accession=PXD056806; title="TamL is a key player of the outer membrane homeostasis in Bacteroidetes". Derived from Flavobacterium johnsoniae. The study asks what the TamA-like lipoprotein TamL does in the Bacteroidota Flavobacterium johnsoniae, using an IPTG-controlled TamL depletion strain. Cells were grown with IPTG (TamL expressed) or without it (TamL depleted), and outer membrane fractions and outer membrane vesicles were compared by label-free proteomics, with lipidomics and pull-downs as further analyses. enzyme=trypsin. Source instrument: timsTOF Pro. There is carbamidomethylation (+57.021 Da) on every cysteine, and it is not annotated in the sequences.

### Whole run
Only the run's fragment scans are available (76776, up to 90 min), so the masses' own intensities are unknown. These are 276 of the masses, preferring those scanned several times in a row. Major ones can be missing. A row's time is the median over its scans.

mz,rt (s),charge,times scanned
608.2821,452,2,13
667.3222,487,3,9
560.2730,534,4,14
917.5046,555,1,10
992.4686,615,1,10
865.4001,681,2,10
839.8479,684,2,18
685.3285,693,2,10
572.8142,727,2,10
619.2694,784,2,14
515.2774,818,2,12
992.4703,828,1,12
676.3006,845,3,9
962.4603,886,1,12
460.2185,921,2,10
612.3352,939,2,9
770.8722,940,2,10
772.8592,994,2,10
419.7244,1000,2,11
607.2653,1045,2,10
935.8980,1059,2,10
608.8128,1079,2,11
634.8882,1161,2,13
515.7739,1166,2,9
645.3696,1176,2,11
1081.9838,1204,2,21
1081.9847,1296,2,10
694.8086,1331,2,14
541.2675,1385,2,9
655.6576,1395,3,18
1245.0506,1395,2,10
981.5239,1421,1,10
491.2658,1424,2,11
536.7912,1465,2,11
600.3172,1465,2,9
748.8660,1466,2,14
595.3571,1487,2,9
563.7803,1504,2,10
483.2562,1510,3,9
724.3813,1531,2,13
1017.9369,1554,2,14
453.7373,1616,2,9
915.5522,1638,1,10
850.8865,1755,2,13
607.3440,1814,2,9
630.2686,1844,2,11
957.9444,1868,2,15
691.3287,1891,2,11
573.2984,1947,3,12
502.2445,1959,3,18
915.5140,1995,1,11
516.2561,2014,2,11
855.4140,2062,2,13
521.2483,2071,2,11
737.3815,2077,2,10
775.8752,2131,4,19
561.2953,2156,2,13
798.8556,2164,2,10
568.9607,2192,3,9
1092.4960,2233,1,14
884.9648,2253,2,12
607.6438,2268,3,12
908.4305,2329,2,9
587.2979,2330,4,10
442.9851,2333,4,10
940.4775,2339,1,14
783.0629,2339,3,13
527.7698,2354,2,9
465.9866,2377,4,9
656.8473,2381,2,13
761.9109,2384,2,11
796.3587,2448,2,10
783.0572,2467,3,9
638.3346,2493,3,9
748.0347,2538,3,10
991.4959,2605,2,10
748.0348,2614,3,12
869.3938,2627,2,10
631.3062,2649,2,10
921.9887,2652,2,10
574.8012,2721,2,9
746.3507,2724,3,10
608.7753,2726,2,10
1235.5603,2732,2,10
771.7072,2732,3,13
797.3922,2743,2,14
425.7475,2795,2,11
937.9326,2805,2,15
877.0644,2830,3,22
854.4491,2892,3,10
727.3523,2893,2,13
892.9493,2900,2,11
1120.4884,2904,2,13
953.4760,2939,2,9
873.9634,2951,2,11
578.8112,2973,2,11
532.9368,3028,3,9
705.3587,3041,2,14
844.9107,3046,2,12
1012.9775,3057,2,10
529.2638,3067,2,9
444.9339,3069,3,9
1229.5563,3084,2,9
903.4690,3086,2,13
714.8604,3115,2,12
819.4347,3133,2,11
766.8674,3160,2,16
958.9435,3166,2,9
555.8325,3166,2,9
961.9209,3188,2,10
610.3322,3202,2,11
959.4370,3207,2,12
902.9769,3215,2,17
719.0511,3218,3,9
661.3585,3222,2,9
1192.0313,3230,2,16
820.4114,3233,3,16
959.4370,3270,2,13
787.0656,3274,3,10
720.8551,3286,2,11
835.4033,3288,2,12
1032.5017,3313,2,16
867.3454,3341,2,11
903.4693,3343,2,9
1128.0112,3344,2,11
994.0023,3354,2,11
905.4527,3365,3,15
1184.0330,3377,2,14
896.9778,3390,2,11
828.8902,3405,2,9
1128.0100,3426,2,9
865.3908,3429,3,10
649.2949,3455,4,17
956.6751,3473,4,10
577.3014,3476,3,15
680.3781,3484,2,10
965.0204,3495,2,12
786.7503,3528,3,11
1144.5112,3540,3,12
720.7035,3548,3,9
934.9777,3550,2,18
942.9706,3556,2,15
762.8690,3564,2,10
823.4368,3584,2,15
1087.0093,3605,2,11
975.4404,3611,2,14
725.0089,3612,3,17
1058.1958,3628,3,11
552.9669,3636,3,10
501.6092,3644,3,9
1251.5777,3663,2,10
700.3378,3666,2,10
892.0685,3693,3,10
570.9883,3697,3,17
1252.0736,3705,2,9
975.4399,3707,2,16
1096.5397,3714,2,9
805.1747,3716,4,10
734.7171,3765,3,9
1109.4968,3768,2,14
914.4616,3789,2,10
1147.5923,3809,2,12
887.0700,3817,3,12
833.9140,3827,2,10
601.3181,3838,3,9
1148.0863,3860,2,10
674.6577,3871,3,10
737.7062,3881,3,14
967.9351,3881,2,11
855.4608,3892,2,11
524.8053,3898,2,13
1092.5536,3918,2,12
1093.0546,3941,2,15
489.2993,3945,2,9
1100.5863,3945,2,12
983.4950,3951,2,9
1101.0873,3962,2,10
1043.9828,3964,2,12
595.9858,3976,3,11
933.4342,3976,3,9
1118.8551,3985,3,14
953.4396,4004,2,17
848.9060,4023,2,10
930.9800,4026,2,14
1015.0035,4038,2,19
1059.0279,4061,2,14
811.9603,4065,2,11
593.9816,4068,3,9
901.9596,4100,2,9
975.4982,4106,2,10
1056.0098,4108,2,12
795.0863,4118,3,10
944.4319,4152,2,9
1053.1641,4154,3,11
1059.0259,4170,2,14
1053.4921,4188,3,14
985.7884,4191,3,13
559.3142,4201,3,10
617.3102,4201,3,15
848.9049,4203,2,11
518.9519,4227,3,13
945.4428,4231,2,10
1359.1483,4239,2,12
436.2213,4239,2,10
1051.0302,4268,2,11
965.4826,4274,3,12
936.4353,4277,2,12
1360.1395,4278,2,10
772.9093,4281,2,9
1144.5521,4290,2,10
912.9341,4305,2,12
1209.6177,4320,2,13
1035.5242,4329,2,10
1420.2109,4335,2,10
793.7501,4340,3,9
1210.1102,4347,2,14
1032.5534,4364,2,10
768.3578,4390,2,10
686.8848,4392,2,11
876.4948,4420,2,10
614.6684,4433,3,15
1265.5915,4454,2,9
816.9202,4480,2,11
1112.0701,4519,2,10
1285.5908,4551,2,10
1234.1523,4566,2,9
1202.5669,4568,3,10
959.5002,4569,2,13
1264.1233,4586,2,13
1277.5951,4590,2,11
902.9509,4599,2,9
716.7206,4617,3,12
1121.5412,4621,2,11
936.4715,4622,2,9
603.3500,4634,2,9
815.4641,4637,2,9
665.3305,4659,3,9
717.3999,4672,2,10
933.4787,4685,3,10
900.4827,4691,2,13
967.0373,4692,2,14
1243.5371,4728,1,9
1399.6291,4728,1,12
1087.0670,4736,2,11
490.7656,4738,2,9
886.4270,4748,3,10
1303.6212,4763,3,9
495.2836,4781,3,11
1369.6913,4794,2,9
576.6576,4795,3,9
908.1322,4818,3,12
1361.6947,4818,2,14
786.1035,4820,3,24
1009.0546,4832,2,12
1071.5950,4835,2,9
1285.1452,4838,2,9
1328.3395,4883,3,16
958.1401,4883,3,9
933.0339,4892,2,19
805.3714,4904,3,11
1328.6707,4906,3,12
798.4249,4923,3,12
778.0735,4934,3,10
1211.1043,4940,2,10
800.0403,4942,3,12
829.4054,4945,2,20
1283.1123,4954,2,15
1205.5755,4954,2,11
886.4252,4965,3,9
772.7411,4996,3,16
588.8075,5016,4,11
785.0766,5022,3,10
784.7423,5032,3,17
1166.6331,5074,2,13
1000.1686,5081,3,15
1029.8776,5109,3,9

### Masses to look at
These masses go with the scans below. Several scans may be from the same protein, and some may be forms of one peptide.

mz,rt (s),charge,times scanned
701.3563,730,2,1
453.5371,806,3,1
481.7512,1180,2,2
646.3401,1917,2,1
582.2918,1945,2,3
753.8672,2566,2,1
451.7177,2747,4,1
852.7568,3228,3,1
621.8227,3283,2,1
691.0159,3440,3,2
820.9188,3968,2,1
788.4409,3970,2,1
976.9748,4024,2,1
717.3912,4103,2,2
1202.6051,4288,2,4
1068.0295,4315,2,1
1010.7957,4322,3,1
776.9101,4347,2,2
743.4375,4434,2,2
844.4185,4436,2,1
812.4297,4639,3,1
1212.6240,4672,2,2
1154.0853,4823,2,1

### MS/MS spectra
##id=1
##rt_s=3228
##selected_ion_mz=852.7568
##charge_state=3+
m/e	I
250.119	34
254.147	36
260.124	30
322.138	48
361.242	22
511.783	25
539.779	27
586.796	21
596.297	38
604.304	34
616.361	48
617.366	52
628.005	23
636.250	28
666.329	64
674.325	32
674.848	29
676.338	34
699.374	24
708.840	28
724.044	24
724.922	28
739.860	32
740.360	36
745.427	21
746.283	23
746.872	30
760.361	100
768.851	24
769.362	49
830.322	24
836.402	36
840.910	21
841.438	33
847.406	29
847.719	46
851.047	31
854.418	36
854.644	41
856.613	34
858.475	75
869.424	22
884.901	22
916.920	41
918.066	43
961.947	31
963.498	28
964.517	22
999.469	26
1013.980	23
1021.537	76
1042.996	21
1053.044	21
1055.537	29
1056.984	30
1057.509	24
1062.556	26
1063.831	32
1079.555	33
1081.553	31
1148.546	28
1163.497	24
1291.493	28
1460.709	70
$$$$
Peak labels: 616.36 (y6) | 858.48 (y8 +NQ) | 1021.54 (y9 +Y) | 539.78 (y10^2 +G) | 604.30 (y11^2 +E) | 963.50 (b8) | 1062.56 (b9 +V) | 596.30 (b10^2 +E) | 739.86 (b13^2 +GTE) | 1056.98 (b19^2) | 841.44 (y8-NH3) | 674.33 (y13-H2O^2) | 666.33 (b12-H2O^2) | 1460.71 (b13-H2O) | 840.91 (b15-H2O^2) | 961.95 (b17-H2O^2) | 1148.55 (b21-NH3^2) | 740.36 (b13^2 isotope)
Possible sequences:
1) LDNYKLDTVEGTEGYNQTALSPK (prob. 90%)
Protein: Iron complex outermembrane recepter protein (SAMN05444388_10524, A0A1M5NJI6)

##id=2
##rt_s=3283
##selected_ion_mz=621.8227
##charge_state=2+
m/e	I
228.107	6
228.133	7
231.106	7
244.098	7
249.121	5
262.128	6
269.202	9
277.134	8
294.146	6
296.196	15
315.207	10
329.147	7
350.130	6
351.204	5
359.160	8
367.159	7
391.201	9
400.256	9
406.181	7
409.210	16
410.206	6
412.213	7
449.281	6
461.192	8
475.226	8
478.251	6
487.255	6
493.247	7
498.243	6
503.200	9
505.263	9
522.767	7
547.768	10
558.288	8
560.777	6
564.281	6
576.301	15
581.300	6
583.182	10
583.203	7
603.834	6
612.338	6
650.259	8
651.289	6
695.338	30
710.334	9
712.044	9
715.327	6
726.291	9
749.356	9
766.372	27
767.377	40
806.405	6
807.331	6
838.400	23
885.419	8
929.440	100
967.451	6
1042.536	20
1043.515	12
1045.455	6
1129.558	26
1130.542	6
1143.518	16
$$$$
Peak labels: 409.21 (y3 +FDK) | 581.30 (y5 +TA) | 695.34 (y6 +N) | 766.37 (y7 +A) | 929.44 (y8 +Y) | 1129.56 (y10 +SI) | 391.20 (y3-H2O) | 749.36 (y7-NH3) | 296.20 (b3-H2O)
Possible sequences:
1) LSIYANTAFDK (prob. 99%)
Protein: SusC-like TonB-dependent receptor (Fjoh_0782, A5FLW0)

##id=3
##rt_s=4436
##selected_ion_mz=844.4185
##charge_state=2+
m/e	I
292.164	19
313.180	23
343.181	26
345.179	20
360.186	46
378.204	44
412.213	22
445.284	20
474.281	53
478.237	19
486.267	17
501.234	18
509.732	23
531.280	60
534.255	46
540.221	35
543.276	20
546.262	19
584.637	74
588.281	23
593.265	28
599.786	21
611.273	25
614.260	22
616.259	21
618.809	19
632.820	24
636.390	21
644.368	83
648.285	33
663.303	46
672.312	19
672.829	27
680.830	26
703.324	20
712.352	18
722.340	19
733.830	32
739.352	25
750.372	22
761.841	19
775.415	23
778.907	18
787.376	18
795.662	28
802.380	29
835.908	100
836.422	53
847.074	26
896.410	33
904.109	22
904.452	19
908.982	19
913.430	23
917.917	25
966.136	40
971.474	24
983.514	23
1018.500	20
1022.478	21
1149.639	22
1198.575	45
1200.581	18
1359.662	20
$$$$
Peak labels: 531.28 (y5) | 644.37 (y6 +I) | 775.42 (y7 +M) | 904.45 (y8 +E) | 1018.50 (y9 +N) | 913.43 (b8) | 501.23 (y9-NH3^2) | 540.22 (b5-NH3) | 896.41 (b8-NH3) | 835.91 (parent-NH3^2)
Possible sequences:
1) QAIEDLNEMIGGELR (prob. 90%)
Protein: LysR family transcriptional regulator, cyn operon transcriptional activator (SAMN05444388_101667, A0A1M5H272)

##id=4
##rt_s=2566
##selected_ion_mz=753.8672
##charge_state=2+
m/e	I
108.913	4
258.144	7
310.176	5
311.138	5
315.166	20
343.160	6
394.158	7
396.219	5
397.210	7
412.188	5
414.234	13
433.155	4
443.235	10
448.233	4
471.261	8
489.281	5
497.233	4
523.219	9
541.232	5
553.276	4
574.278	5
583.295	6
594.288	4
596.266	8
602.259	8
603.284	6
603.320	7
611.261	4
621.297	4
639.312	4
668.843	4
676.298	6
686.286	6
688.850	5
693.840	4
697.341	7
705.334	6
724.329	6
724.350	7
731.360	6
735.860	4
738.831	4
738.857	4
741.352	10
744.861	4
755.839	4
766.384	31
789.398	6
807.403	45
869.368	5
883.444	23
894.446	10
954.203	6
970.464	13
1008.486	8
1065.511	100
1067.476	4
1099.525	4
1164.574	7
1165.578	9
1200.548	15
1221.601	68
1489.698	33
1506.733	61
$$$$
Peak labels: 489.28 (y4) | 603.32 (y5 +N) | 766.38 (y6 +Y) | 894.45 (y7 +Q) | 1008.49 (y8 +N) | 1065.51 (y9 +G) | 1164.57 (y10 +V) | 1221.60 (y11 +G) | 343.16 (b4) | 741.35 (b8) | 471.26 (y4-H2O) | 574.28 (y10-NH3^2) | 596.27 (b7-NH3) | 724.33 (b8-NH3) | 258.14 (a3) | 315.17 (a4) | 744.86 (parent-H2O^2) | 1506.73 (parent) | 1165.58 (y10 isotope)
Possible sequences:
1) N[+0.9840]GIGVGNQYNNSLR (prob. 95%)
Protein: SusC-like TonB-dependent receptor (Fjoh_0782, A5FLW0)

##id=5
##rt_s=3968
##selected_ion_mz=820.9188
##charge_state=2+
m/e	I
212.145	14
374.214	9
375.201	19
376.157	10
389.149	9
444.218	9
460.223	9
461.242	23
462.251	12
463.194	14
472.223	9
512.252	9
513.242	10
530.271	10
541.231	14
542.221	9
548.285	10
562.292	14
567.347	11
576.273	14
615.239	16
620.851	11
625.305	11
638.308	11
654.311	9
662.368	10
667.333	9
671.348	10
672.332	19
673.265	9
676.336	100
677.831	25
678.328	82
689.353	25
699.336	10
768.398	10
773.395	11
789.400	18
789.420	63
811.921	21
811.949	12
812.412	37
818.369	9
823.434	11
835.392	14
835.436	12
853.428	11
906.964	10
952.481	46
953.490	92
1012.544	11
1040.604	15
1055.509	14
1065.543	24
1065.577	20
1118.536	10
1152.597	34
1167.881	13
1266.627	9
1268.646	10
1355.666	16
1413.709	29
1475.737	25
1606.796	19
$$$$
Peak labels: 374.21 (y3 +AQR) | 461.24 (y4 +S) | 562.29 (y5 +T) | 676.34 (y6 +N) | 789.42 (y7 +I) | 952.48 (y8 +Y) | 1152.60 (y10 +SL) | 1266.63 (y11 +N) | 1413.71 (y12 +F) | 375.20 (b3 +INF) | 576.27 (b5 +NS) | 689.35 (b6 +L) | 444.22 (y4-NH3) | 625.31 (y11-NH3^2) | 472.22 (b4-NH3) | 671.35 (b6-H2O) | 672.33 (b6-NH3) | 835.39 (b7-NH3) | 548.29 (a5) | 811.92 (parent-H2O^2) | 812.41 (parent-NH3^2) | 376.16 (int(NFN)) | 463.19 (int(NFNS))
Possible sequences:
1) INFNSLYINTSAQR (prob. 99%)
Protein: TonB-dependent receptor (Fjoh_0545, A5FMJ2)

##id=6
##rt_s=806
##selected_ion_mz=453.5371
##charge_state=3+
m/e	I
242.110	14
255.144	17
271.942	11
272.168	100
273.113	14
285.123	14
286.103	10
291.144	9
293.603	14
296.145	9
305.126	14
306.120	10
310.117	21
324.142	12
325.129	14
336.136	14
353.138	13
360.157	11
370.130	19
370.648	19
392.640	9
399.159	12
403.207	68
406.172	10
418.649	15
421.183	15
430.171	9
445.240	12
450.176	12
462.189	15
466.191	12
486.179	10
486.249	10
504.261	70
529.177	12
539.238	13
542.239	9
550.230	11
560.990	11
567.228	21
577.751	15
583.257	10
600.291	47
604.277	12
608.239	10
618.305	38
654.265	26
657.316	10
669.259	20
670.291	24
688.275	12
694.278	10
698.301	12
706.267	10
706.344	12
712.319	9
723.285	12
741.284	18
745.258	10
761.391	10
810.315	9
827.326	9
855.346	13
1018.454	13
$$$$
Peak labels: 272.17 (y2 +PR) | 403.21 (y3 +M) | 504.26 (y4 +T) | 618.31 (y5 +N) | 324.14 (b2 +WH) | 567.23 (b5 +GEG) | 654.27 (b6 +S) | 741.28 (b7 +S) | 855.35 (b8 +N) | 255.14 (y2-NH3) | 486.25 (y4-H2O) | 600.29 (y5-H2O) | 577.75 (y11-H2O^2) | 723.29 (b7-H2O) | 296.15 (a2)
Possible sequences:
1) WHGEGSSNTMPR (prob. 99%)
Protein: SusC-like TonB-dependent receptor (Fjoh_0782, A5FLW0)

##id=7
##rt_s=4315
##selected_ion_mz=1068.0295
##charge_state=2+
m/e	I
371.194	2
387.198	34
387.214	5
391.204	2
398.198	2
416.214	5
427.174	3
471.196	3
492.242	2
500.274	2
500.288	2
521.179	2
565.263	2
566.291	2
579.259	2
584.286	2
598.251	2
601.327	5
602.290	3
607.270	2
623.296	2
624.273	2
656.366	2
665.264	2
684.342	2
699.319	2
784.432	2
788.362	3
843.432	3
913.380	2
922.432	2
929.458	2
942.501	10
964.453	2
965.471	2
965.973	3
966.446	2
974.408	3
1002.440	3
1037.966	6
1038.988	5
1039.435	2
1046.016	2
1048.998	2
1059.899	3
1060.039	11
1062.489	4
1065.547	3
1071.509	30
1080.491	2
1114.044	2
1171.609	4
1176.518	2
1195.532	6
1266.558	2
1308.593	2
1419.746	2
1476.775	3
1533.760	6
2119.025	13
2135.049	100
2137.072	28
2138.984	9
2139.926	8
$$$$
Peak labels: 387.20 (y3 +PDR) | 500.29 (y4 +I) | 601.33 (y5 +T) | 843.43 (y7 +NQ) | 942.50 (y8 +V) | 1419.75 (y12) | 1533.76 (y14 +GG) | 416.21 (b4) | 602.29 (b5 +W) | 966.45 (b9) | 1080.49 (b10 +N) | 965.47 (y17-NH3^2) | 398.20 (b4-H2O) | 584.29 (b5-H2O) | 699.32 (b7-NH3) | 1176.52 (b11-NH3) | 2135.05 (parent) | 965.97 (y17-NH3^2 isotope)
Possible sequences:
1) STLNWGGSYNIVNQTIPDR (prob. 99%)
Protein: TonB-dependent receptor (Fjoh_0545, A5FMJ2)

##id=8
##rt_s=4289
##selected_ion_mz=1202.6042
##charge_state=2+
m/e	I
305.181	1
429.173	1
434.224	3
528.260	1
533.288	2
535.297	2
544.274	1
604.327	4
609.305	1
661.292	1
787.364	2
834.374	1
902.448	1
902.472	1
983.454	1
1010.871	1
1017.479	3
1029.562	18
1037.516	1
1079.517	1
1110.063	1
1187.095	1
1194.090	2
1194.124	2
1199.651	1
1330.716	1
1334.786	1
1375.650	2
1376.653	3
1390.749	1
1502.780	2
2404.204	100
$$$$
Peak labels: 305.18 (y3 +GTK) | 434.22 (y4 +E) | 533.29 (y5 +V) | 604.33 (y6 +A) | 1029.56 (y11) | 1199.65 (y13 +GI) | 1330.72 (y14 +M) | 1502.78 (y16 +DG) | 1037.52 (y22^2) | 544.27 (b6) | 902.45 (b10) | 1017.48 (b11 +D) | 1375.65 (b15) | 1194.09 (parent-NH3^2) | 2404.20 (parent) | 1376.65 (b15 isotope)
Possible sequences:
1) SVSGNVTSAVDGMGIPGATVAVEGTK (prob. 90%)
Protein: SusC-like TonB-dependent receptor (Fjoh_0782, A5FLW0)

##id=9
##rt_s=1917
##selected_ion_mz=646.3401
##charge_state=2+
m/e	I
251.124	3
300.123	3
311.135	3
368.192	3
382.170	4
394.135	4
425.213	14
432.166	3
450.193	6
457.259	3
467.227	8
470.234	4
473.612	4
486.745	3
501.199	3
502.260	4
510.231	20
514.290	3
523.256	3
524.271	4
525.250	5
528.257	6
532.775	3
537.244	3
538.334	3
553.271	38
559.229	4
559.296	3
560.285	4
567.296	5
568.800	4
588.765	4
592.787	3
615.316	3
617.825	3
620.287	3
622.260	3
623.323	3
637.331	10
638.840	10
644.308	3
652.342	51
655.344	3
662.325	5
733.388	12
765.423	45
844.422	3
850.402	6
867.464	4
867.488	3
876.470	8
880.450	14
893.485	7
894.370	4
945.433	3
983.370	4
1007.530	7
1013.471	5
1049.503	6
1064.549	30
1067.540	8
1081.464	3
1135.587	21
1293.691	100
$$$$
Peak labels: 425.21 (y3 +SYR) | 553.27 (y4 +Q) | 652.34 (y5 +V) | 765.42 (y6 +I) | 893.49 (y7 +Q) | 1007.53 (y8 +N) | 1064.55 (y9 +G) | 532.78 (y9^2) | 1135.59 (y10 +A) | 617.83 (y11^2 +V) | 867.46 (b9) | 876.47 (y7-NH3) | 524.27 (y9-NH3^2) | 559.30 (y10-H2O^2) | 382.17 (b5-NH3) | 510.23 (b6-NH3) | 623.32 (b7-NH3) | 637.33 (parent-H2O^2)
Possible sequences:
1) GVAGNQIVQSYR (prob. 99%)
Protein: SusC-like TonB-dependent receptor (Fjoh_0782, A5FLW0)

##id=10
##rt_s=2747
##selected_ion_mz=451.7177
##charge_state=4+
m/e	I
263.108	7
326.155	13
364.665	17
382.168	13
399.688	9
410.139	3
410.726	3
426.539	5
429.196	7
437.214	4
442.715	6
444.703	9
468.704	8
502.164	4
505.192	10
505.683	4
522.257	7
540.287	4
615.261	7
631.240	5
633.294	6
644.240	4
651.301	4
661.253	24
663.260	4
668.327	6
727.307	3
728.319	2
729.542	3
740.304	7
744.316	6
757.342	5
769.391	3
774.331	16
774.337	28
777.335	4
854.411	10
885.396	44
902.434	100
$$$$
Peak labels: 522.26 (y4) | 651.30 (y5 +E) | 326.16 (y5^2) | 399.69 (y6^2 +F) | 633.29 (y5-H2O)
Possible sequences:
1) KWNAAYQSGFEFNNK (prob. 60%)
Protein: Iron complex outermembrane recepter protein (SAMN05444388_11932, A0A1M5VR22), if the peptide is right

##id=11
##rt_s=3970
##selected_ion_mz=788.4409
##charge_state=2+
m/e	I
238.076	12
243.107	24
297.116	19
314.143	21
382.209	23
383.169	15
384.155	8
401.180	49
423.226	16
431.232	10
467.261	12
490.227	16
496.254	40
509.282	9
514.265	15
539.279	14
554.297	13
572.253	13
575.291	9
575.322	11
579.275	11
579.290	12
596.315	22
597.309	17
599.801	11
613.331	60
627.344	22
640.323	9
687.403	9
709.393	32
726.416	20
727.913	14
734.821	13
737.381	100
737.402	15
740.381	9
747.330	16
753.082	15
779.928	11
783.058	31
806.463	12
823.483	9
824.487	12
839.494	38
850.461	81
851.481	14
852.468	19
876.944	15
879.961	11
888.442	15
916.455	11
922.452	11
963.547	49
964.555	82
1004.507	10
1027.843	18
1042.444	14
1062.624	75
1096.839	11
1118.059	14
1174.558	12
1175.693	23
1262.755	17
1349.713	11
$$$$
Peak labels: 539.28 (y4) | 640.32 (y5 +T) | 737.38 (y6 +P) | 850.46 (y7 +L) | 963.55 (y8 +I) | 1062.62 (y9 +V) | 1175.69 (y10 +L) | 1262.76 (y11 +S) | 243.11 (b2 +NQ) | 314.14 (b3 +A) | 401.18 (b4 +S) | 514.27 (b5 +L) | 613.33 (b6 +V) | 726.42 (b7 +I) | 839.49 (b8 +L) | 297.12 (b3-NH3) | 383.17 (b4-H2O) | 384.16 (b4-NH3) | 496.25 (b5-H2O) | 596.32 (b6-NH3) | 709.39 (b7-NH3) | 779.93 (parent-NH3^2) | 490.23 (int(PTYQ))
Possible sequences:
1) NQASLVILPTYQTK (prob. 99%)
Protein: PAP2 superfamily protein (SAMN05444388_12511, A0A1M5W8A8)

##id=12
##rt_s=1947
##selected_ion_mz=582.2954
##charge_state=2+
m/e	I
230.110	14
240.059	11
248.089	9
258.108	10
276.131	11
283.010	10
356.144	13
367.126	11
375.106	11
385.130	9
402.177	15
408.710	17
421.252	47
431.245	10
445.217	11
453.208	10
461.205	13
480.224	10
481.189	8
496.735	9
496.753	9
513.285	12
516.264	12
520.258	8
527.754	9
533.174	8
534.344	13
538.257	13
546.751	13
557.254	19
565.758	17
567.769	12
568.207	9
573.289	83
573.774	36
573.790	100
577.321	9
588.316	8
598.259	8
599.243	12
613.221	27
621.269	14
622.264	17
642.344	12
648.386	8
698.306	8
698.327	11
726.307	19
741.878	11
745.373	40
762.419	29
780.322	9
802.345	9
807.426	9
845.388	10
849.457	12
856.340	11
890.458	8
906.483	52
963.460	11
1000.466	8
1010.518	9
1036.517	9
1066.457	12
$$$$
Peak labels: 421.25 (y3 +FVR) | 534.34 (y4 +I) | 648.39 (y5 +N) | 762.42 (y6 +N) | 849.46 (y7 +S) | 906.48 (y8 +G) | 258.11 (b2 +QE) | 385.13 (b4-NH3) | 613.22 (b6-NH3) | 726.31 (b7-NH3) | 230.11 (a2) | 573.29 (parent-H2O^2) | 573.77 (parent-NH3^2) | 573.79 (parent-H2O^2 isotope)
Possible sequences:
1) QEGSNNIFVR (prob. 99%)
Protein: TonB-dependent receptor (Fjoh_0545, A5FMJ2)

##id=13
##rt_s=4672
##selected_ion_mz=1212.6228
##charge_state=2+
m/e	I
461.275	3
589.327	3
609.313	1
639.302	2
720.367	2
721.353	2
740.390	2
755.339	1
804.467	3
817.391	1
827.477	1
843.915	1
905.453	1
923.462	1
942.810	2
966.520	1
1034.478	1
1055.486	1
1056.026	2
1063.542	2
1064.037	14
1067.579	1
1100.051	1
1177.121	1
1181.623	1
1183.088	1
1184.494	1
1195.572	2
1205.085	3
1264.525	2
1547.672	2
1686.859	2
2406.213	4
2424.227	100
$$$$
Peak labels: 461.28 (y4) | 589.33 (y5 +Q) | 966.52 (y8 +YTL) | 1067.58 (y9 +T) | 1686.86 (y14) | 843.92 (y14^2) | 1063.54 (y18^2) | 639.30 (b7) | 923.46 (b10 +VAN) | 720.37 (b8-H2O) | 721.35 (b8-NH3) | 905.45 (b10-H2O) | 2424.23 (parent)
Possible sequences:
1) AVGAPENVANFWTTYTLQNTVK (prob. 90%)
Protein: Iron complex outermembrane recepter protein (SAMN05444388_10524, A0A1M5NJI6)

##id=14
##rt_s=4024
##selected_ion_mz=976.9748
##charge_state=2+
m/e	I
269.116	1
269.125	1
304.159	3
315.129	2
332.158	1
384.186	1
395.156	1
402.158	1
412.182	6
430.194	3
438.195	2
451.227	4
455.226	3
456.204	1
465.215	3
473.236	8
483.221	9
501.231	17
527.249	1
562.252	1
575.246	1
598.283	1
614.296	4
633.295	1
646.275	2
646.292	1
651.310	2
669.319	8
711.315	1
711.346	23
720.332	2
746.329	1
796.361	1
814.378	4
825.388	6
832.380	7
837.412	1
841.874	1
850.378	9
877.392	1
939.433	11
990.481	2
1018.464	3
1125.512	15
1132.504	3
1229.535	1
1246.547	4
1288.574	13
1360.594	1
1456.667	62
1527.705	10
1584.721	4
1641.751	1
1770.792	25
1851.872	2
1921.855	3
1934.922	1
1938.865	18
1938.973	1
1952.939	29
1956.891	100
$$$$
Peak labels: 837.41 (y8) | 1456.67 (y15) | 1527.71 (y16 +A) | 1584.72 (y17 +G) | 1641.75 (y18 +G) | 1851.87 (y20 +PL) | 646.29 (y14-H2O^2) | 720.33 (y15-NH3^2) | 1952.94 (parent)
Possible sequences:
1) TPLGGAFGVSGGDSFNVGEGK (prob. 90%)
Protein: TonB-dependent receptor (Fjoh_0545, A5FMJ2)

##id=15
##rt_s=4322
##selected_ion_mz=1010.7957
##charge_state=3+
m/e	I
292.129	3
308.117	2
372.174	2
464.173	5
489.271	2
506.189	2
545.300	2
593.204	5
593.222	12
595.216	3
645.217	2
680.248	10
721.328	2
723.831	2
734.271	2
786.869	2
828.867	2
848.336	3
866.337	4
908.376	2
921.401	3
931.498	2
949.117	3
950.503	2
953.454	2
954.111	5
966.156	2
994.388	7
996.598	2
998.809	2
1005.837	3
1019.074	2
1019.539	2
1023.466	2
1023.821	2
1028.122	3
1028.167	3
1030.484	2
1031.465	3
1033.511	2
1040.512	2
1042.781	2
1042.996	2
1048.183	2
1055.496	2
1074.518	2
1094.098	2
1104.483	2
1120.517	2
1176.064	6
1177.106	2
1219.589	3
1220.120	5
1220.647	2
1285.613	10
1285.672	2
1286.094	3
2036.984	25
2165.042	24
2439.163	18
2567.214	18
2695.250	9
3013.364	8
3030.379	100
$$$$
Peak labels: 721.33 (y6) | 921.40 (y8 +EA) | 828.87 (y14^2) | 2036.98 (y18) | 2165.04 (y19 +Q) | 1176.06 (y20^2 +W) | 1219.59 (y21^2 +S) | 2567.21 (y22 +E) | 2695.25 (y23 +Q) | 464.17 (b4) | 593.22 (b5 +E) | 680.25 (b6 +S) | 866.34 (b7 +W) | 994.39 (b8 +Q) | 1055.50 (b18^2) | 1074.52 (y19-NH3^2) | 848.34 (b7-H2O) | 3030.38 (parent)
Possible sequences:
1) GDYQESWQPALVSEKDLYEAQDMAEK (prob. 90%)
Protein: Formate-dependent phosphoribosylglycinamide formyltransferase (purT, A5FJ49)

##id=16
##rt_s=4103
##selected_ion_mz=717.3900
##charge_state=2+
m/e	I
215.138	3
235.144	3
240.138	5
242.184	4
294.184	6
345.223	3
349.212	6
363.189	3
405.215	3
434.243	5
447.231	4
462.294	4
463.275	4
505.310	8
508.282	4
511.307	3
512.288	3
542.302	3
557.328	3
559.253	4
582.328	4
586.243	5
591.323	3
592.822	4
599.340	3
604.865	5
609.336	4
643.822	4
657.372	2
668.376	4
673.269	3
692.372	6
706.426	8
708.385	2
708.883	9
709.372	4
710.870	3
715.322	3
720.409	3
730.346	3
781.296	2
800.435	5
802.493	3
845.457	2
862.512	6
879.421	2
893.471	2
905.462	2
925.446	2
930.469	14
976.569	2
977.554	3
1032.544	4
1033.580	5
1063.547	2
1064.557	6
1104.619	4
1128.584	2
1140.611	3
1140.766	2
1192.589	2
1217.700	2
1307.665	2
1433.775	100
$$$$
Peak labels: 294.18 (y2 +FK) | 692.37 (y6) | 1063.55 (y9 +EEL) | 1192.59 (y10 +E) | 242.18 (b2 +KL) | 930.47 (b8) | 1140.61 (b10 +PL) | 363.19 (b6-NH3^2) | 708.39 (parent-H2O^2) | 708.88 (parent-NH3^2) | 1433.78 (parent)
Possible sequences:
1) KLEEELGMPLFK (prob. 90%)
Protein: LysR family transcriptional regulator, cyn operon transcriptional activator (SAMN05444388_101667, A0A1M5H272)

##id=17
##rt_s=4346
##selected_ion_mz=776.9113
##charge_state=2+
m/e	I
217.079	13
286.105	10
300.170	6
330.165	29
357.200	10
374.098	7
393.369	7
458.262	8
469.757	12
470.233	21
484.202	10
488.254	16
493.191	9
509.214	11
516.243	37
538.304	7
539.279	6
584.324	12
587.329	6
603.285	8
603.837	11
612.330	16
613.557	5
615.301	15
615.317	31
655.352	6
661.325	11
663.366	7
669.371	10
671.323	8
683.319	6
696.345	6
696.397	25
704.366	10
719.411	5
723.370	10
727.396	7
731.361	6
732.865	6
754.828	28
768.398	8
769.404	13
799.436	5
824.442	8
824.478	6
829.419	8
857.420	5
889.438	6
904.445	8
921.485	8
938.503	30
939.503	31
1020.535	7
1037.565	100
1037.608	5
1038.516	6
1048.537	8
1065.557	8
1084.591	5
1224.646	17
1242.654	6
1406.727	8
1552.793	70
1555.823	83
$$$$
Peak labels: 470.23 (y4) | 696.40 (y6 +LL) | 824.48 (y7 +Q) | 938.50 (y8 +N) | 469.76 (y8^2) | 1037.57 (y9 +V) | 612.33 (y10^2 +W) | 217.08 (b2 +TD) | 330.17 (b3 +L) | 516.24 (b4 +W) | 615.32 (b5 +V) | 857.42 (b7 +NQ) | 1406.73 (b12) | 921.49 (y8-NH3) | 1020.54 (y9-NH3) | 1065.56 (b9-H2O) | 829.42 (a7) | 768.40 (parent-NH3^2) | 939.50 (y8 isotope)
Possible sequences:
1) TDLWVNQLLGEHK (prob. 99%)
Protein: TonB-dependent receptor (Fjoh_0545, A5FMJ2)

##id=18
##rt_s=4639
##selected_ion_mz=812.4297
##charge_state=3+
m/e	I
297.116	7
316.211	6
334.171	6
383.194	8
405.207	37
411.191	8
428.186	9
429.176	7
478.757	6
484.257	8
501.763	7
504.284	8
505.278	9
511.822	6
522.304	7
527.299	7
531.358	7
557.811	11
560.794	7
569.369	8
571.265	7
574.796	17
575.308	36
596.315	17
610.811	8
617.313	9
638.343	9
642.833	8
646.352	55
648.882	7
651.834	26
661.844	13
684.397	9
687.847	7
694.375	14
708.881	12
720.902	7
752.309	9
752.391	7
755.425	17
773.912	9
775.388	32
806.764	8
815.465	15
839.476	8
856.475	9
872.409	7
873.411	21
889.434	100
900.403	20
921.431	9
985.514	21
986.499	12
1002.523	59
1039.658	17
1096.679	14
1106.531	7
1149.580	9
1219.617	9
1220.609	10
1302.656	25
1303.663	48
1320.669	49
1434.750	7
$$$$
Peak labels: 405.21 (y4) | 504.28 (y5 +V) | 575.31 (y6 +A) | 646.35 (y7 +A) | 775.39 (y8 +E) | 889.43 (y9 +N) | 1002.52 (y10 +L) | 501.76 (y10^2) | 569.37 (b5) | 684.40 (b6 +D) | 755.43 (b7 +A) | 856.48 (b8 +T) | 985.51 (b9 +E) | 574.80 (b10^2 +Y) | 1219.62 (b11 +A) | 1320.67 (b12 +T) | 773.91 (b14^2 +IL) | 872.41 (y9-NH3) | 484.26 (b9-H2O^2) | 1302.66 (b12-H2O) | 1303.66 (b12-NH3) | 651.83 (b12-H2O^2) | 806.76 (parent-NH3^3)
Possible sequences:
1) KVDLLDATEYATILNEAAVNSGK (prob. 99%)
Protein: SusC-like TonB-dependent receptor (Fjoh_0782, A5FLW0)

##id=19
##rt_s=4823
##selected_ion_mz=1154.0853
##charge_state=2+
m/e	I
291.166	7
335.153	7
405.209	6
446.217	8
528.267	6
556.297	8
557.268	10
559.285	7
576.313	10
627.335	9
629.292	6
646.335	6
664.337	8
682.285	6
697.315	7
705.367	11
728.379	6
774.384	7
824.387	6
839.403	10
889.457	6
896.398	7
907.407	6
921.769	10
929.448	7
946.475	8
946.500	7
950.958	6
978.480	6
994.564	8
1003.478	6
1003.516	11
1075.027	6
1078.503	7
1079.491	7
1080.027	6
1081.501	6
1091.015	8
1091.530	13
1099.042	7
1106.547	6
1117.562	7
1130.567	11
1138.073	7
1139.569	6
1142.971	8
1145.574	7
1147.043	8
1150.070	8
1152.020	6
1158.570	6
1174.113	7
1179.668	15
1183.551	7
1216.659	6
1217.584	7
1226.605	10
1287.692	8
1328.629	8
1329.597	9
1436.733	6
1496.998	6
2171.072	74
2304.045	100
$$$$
Relative to scan 18, the neutral mass is about 128.11 Da lighter. The peaks in common include that scan's y4. Moved by the same mass: that scan's b6 to 556.30 (b5 here), b8 to 728.38 (b7 here), b11 to 1091.53 (b10 here).
Peak labels: 291.17 (y3 +SGK) | 405.21 (y4 +N) | 1216.66 (y12) | 1287.69 (y13 +A) | 556.30 (b5) | 627.34 (b6 +A) | 728.38 (b7 +T) | 1091.53 (b10 +EYA) | 1145.57 (parent-NH3^2)
Possible sequences:
1) VDLLDATEYATILNEAAVNSGK (prob. 90%)
Protein: SusC-like TonB-dependent receptor (Fjoh_0782, A5FLW0)

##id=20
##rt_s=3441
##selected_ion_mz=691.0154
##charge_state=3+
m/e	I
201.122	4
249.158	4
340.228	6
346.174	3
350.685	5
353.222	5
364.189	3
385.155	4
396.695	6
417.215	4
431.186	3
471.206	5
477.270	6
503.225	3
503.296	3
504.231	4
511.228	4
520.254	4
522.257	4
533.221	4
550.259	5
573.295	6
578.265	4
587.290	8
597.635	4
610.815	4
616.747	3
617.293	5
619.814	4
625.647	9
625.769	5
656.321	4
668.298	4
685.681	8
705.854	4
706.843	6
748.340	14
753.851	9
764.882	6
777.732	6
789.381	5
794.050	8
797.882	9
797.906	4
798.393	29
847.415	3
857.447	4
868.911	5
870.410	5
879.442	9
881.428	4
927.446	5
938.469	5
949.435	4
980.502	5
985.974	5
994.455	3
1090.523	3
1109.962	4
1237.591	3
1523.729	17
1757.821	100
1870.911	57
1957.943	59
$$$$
Against scan 2, this peptide measures about 828.39 Da heavier. Shifted by that mass: that scan's y3 to 1237.59 (y10 here), y6 to 1523.73 (y13 here), y8 to 1757.82 (y15 here), y10 to 1957.94 (y17 here).
Peak labels: 748.34 (y6) | 847.42 (y7 +V) | 1090.52 (y9 +DK) | 1237.59 (y10 +F) | 1523.73 (y13 +NTA) | 797.88 (y14^2 +A) | 1757.82 (y15 +Y) | 1870.91 (y16 +I) | 1957.94 (y17 +S) | 201.12 (b2 +LS) | 477.27 (b4 +IY) | 753.85 (y13-NH3^2) | 789.38 (y14-NH3^2) | 870.41 (y15-H2O^2) | 927.45 (y16-NH3^2) | 346.17 (int(SIY-H2O)) | 364.19 (int(SIY))
Possible sequences:
1) LSIYANTAFDKVNQNMNK (prob. 95%)
Protein: SusC-like TonB-dependent receptor (Fjoh_0782, A5FLW0)

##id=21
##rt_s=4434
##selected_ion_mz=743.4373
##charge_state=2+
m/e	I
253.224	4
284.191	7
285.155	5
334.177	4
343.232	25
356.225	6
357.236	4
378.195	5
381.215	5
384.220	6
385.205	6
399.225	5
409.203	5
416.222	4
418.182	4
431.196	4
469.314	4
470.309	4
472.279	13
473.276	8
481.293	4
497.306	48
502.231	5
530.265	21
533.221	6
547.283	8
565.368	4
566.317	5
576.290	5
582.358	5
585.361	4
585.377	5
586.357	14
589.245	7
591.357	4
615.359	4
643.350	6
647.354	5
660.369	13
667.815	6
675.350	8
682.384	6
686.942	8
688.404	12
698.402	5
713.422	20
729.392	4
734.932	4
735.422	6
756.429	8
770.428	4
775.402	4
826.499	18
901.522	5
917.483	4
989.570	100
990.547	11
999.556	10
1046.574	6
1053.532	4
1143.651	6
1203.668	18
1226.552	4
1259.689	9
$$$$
Peak labels: 343.23 (y3 +PVK) | 472.28 (y4 +E) | 585.36 (y5 +I) | 713.42 (y6 +Q) | 826.50 (y7 +L) | 989.57 (y8 +Y) | 1259.69 (y11 +GNV) | 497.31 (b5) | 660.37 (b6 +Y) | 901.52 (b8 +LQ) | 1143.65 (b10 +IE) | 381.22 (b4-NH3) | 643.35 (b6-NH3) | 756.43 (b7-NH3) | 469.31 (a5) | 734.93 (parent-NH3^2) | 285.16 (int(LGN))
Possible sequences:
1) LLGNVYLQIEPVK (prob. 99%)
Protein: SusC-like TonB-dependent receptor (Fjoh_0782, A5FLW0)

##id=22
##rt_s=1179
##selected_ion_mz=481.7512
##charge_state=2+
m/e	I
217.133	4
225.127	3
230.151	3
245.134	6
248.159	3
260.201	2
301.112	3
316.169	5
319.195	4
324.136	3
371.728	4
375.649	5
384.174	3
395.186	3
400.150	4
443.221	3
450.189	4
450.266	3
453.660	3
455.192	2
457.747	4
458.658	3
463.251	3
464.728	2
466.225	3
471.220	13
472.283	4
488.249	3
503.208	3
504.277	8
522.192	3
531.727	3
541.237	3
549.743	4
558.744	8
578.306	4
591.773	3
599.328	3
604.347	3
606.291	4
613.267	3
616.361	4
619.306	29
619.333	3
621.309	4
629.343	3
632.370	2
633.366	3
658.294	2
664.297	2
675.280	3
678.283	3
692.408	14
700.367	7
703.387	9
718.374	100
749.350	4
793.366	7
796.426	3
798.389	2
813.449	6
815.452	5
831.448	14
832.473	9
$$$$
Peak labels: 248.16 (y2 +TK) | 319.20 (y3 +A) | 504.28 (y5 +NA) | 619.31 (y6 +D) | 718.37 (y7 +V) | 831.45 (y8 +L) | 245.13 (b2 +ML) | 230.15 (y2-H2O) | 700.37 (y7-H2O) | 813.45 (y8-H2O) | 798.39 (b8-H2O) | 217.13 (a2) | 301.11 (int(DNA))
Possible sequences:
1) MLVDNAATK (prob. 99%)
Protein: SusC-like TonB-dependent receptor (Fjoh_0782, A5FLW0)

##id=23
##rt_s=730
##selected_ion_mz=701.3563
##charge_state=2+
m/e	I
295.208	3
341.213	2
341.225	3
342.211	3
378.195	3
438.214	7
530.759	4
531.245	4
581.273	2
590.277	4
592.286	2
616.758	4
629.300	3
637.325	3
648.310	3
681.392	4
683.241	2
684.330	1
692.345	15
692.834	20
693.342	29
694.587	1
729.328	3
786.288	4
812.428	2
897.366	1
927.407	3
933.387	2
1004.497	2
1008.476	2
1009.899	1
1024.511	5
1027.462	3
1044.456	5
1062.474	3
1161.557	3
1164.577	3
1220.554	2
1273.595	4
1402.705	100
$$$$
Peak labels: 378.20 (y4) | 590.28 (y6 +PD) | 438.21 (y8^2 +ER) | 531.25 (y10^2 +GE) | 637.33 (y12^2 +LV) | 341.21 (b3 +QLV) | 812.43 (b7) | 1024.51 (b9 +PD) | 1044.46 (y10-NH3) | 692.35 (parent-H2O^2) | 692.83 (parent-NH3^2) | 693.34 (parent-NH3^2 isotope)
Possible sequences:
1) QLVGEERPDGSSK (prob. 90%)
Protein: PAP2 superfamily protein (SAMN05444388_12511, A0A1M5W8A8)

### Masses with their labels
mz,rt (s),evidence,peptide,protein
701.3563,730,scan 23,QLVGEERPDGSSK,PAP2 superfamily protein (A0A1M5W8A8)
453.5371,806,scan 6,WHGEGSSNTMPR,SusC-like TonB-dependent receptor (A5FLW0)
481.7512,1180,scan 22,MLVDNAATK,SusC-like TonB-dependent receptor (A5FLW0)
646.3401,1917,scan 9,GVAGNQIVQSYR,SusC-like TonB-dependent receptor (A5FLW0)
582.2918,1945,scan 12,QEGSNNIFVR,TonB-dependent receptor (A5FMJ2)
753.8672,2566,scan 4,N[+0.9840]GIGVGNQYNNSLR,SusC-like TonB-dependent receptor (A5FLW0)
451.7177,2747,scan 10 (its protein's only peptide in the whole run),KWNAAYQSGFEFNNK (uncertain),"Iron complex outermembrane recepter protein (A0A1M5VR22), if the peptide is right (rests on one peptide)"
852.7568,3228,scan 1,LDNYKLDTVEGTEGYNQTALSPK,Iron complex outermembrane recepter protein (A0A1M5NJI6)
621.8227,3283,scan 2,LSIYANTAFDK,SusC-like TonB-dependent receptor (A5FLW0)
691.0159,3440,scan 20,LSIYANTAFDKVNQNMNK,SusC-like TonB-dependent receptor (A5FLW0)
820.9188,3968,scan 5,INFNSLYINTSAQR,TonB-dependent receptor (A5FMJ2)
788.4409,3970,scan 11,NQASLVILPTYQTK,PAP2 superfamily protein (A0A1M5W8A8)
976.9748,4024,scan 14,TPLGGAFGVSGGDSFNVGEGK,TonB-dependent receptor (A5FMJ2)
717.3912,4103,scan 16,KLEEELGMPLFK,"LysR family transcriptional regulator, cyn operon transcriptional activator (A0A1M5H272)"
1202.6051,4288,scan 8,SVSGNVTSAVDGMGIPGATVAVEGTK,SusC-like TonB-dependent receptor (A5FLW0)
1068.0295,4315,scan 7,STLNWGGSYNIVNQTIPDR,TonB-dependent receptor (A5FMJ2)
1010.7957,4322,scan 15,GDYQESWQPALVSEKDLYEAQDMAEK,purT
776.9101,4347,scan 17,TDLWVNQLLGEHK,TonB-dependent receptor (A5FMJ2)
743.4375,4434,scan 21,LLGNVYLQIEPVK,SusC-like TonB-dependent receptor (A5FLW0)
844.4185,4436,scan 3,QAIEDLNEMIGGELR,"LysR family transcriptional regulator, cyn operon transcriptional activator (A0A1M5H272)"
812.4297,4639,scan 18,KVDLLDATEYATILNEAAVNSGK,SusC-like TonB-dependent receptor (A5FLW0)
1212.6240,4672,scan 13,AVGAPENVANFWTTYTLQNTVK,Iron complex outermembrane recepter protein (A0A1M5NJI6)
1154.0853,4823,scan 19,VDLLDATEYATILNEAAVNSGK,SusC-like TonB-dependent receptor (A5FLW0)

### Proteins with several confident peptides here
- Scans 1 and 13: 2 peptides of Iron complex outermembrane recepter protein (SAMN05444388_10524, A0A1M5NJI6). These scans cover residues 523-545 and 670-691 of its 767 residues.
- Scans 2, 4, 6, 8, 9, 18, 19, 20, 21 and 22: 10 peptides of SusC-like TonB-dependent receptor (Fjoh_0782, A5FLW0). These scans cover residues 36-61, 261-283, 305-313, 381-394, 446-458, 484-501, 901-912 and 929-940 of its 1043 residues.
- Scans 3 and 16: 2 peptides of LysR family transcriptional regulator, cyn operon transcriptional activator (SAMN05444388_101667, A0A1M5H272). These scans cover residues 38-49 and 80-94 of its 293 residues.
- Scans 5, 7, 12, 14 and 17: 5 peptides of TonB-dependent receptor (Fjoh_0545, A5FMJ2). These scans cover residues 166-175, 299-319, 381-394, 421-433 and 438-456 of its 922 residues.
- Scans 11 and 23: 2 peptides of PAP2 superfamily protein (SAMN05444388_12511, A0A1M5W8A8). These scans cover residues 131-143 and 228-241 of its 251 residues.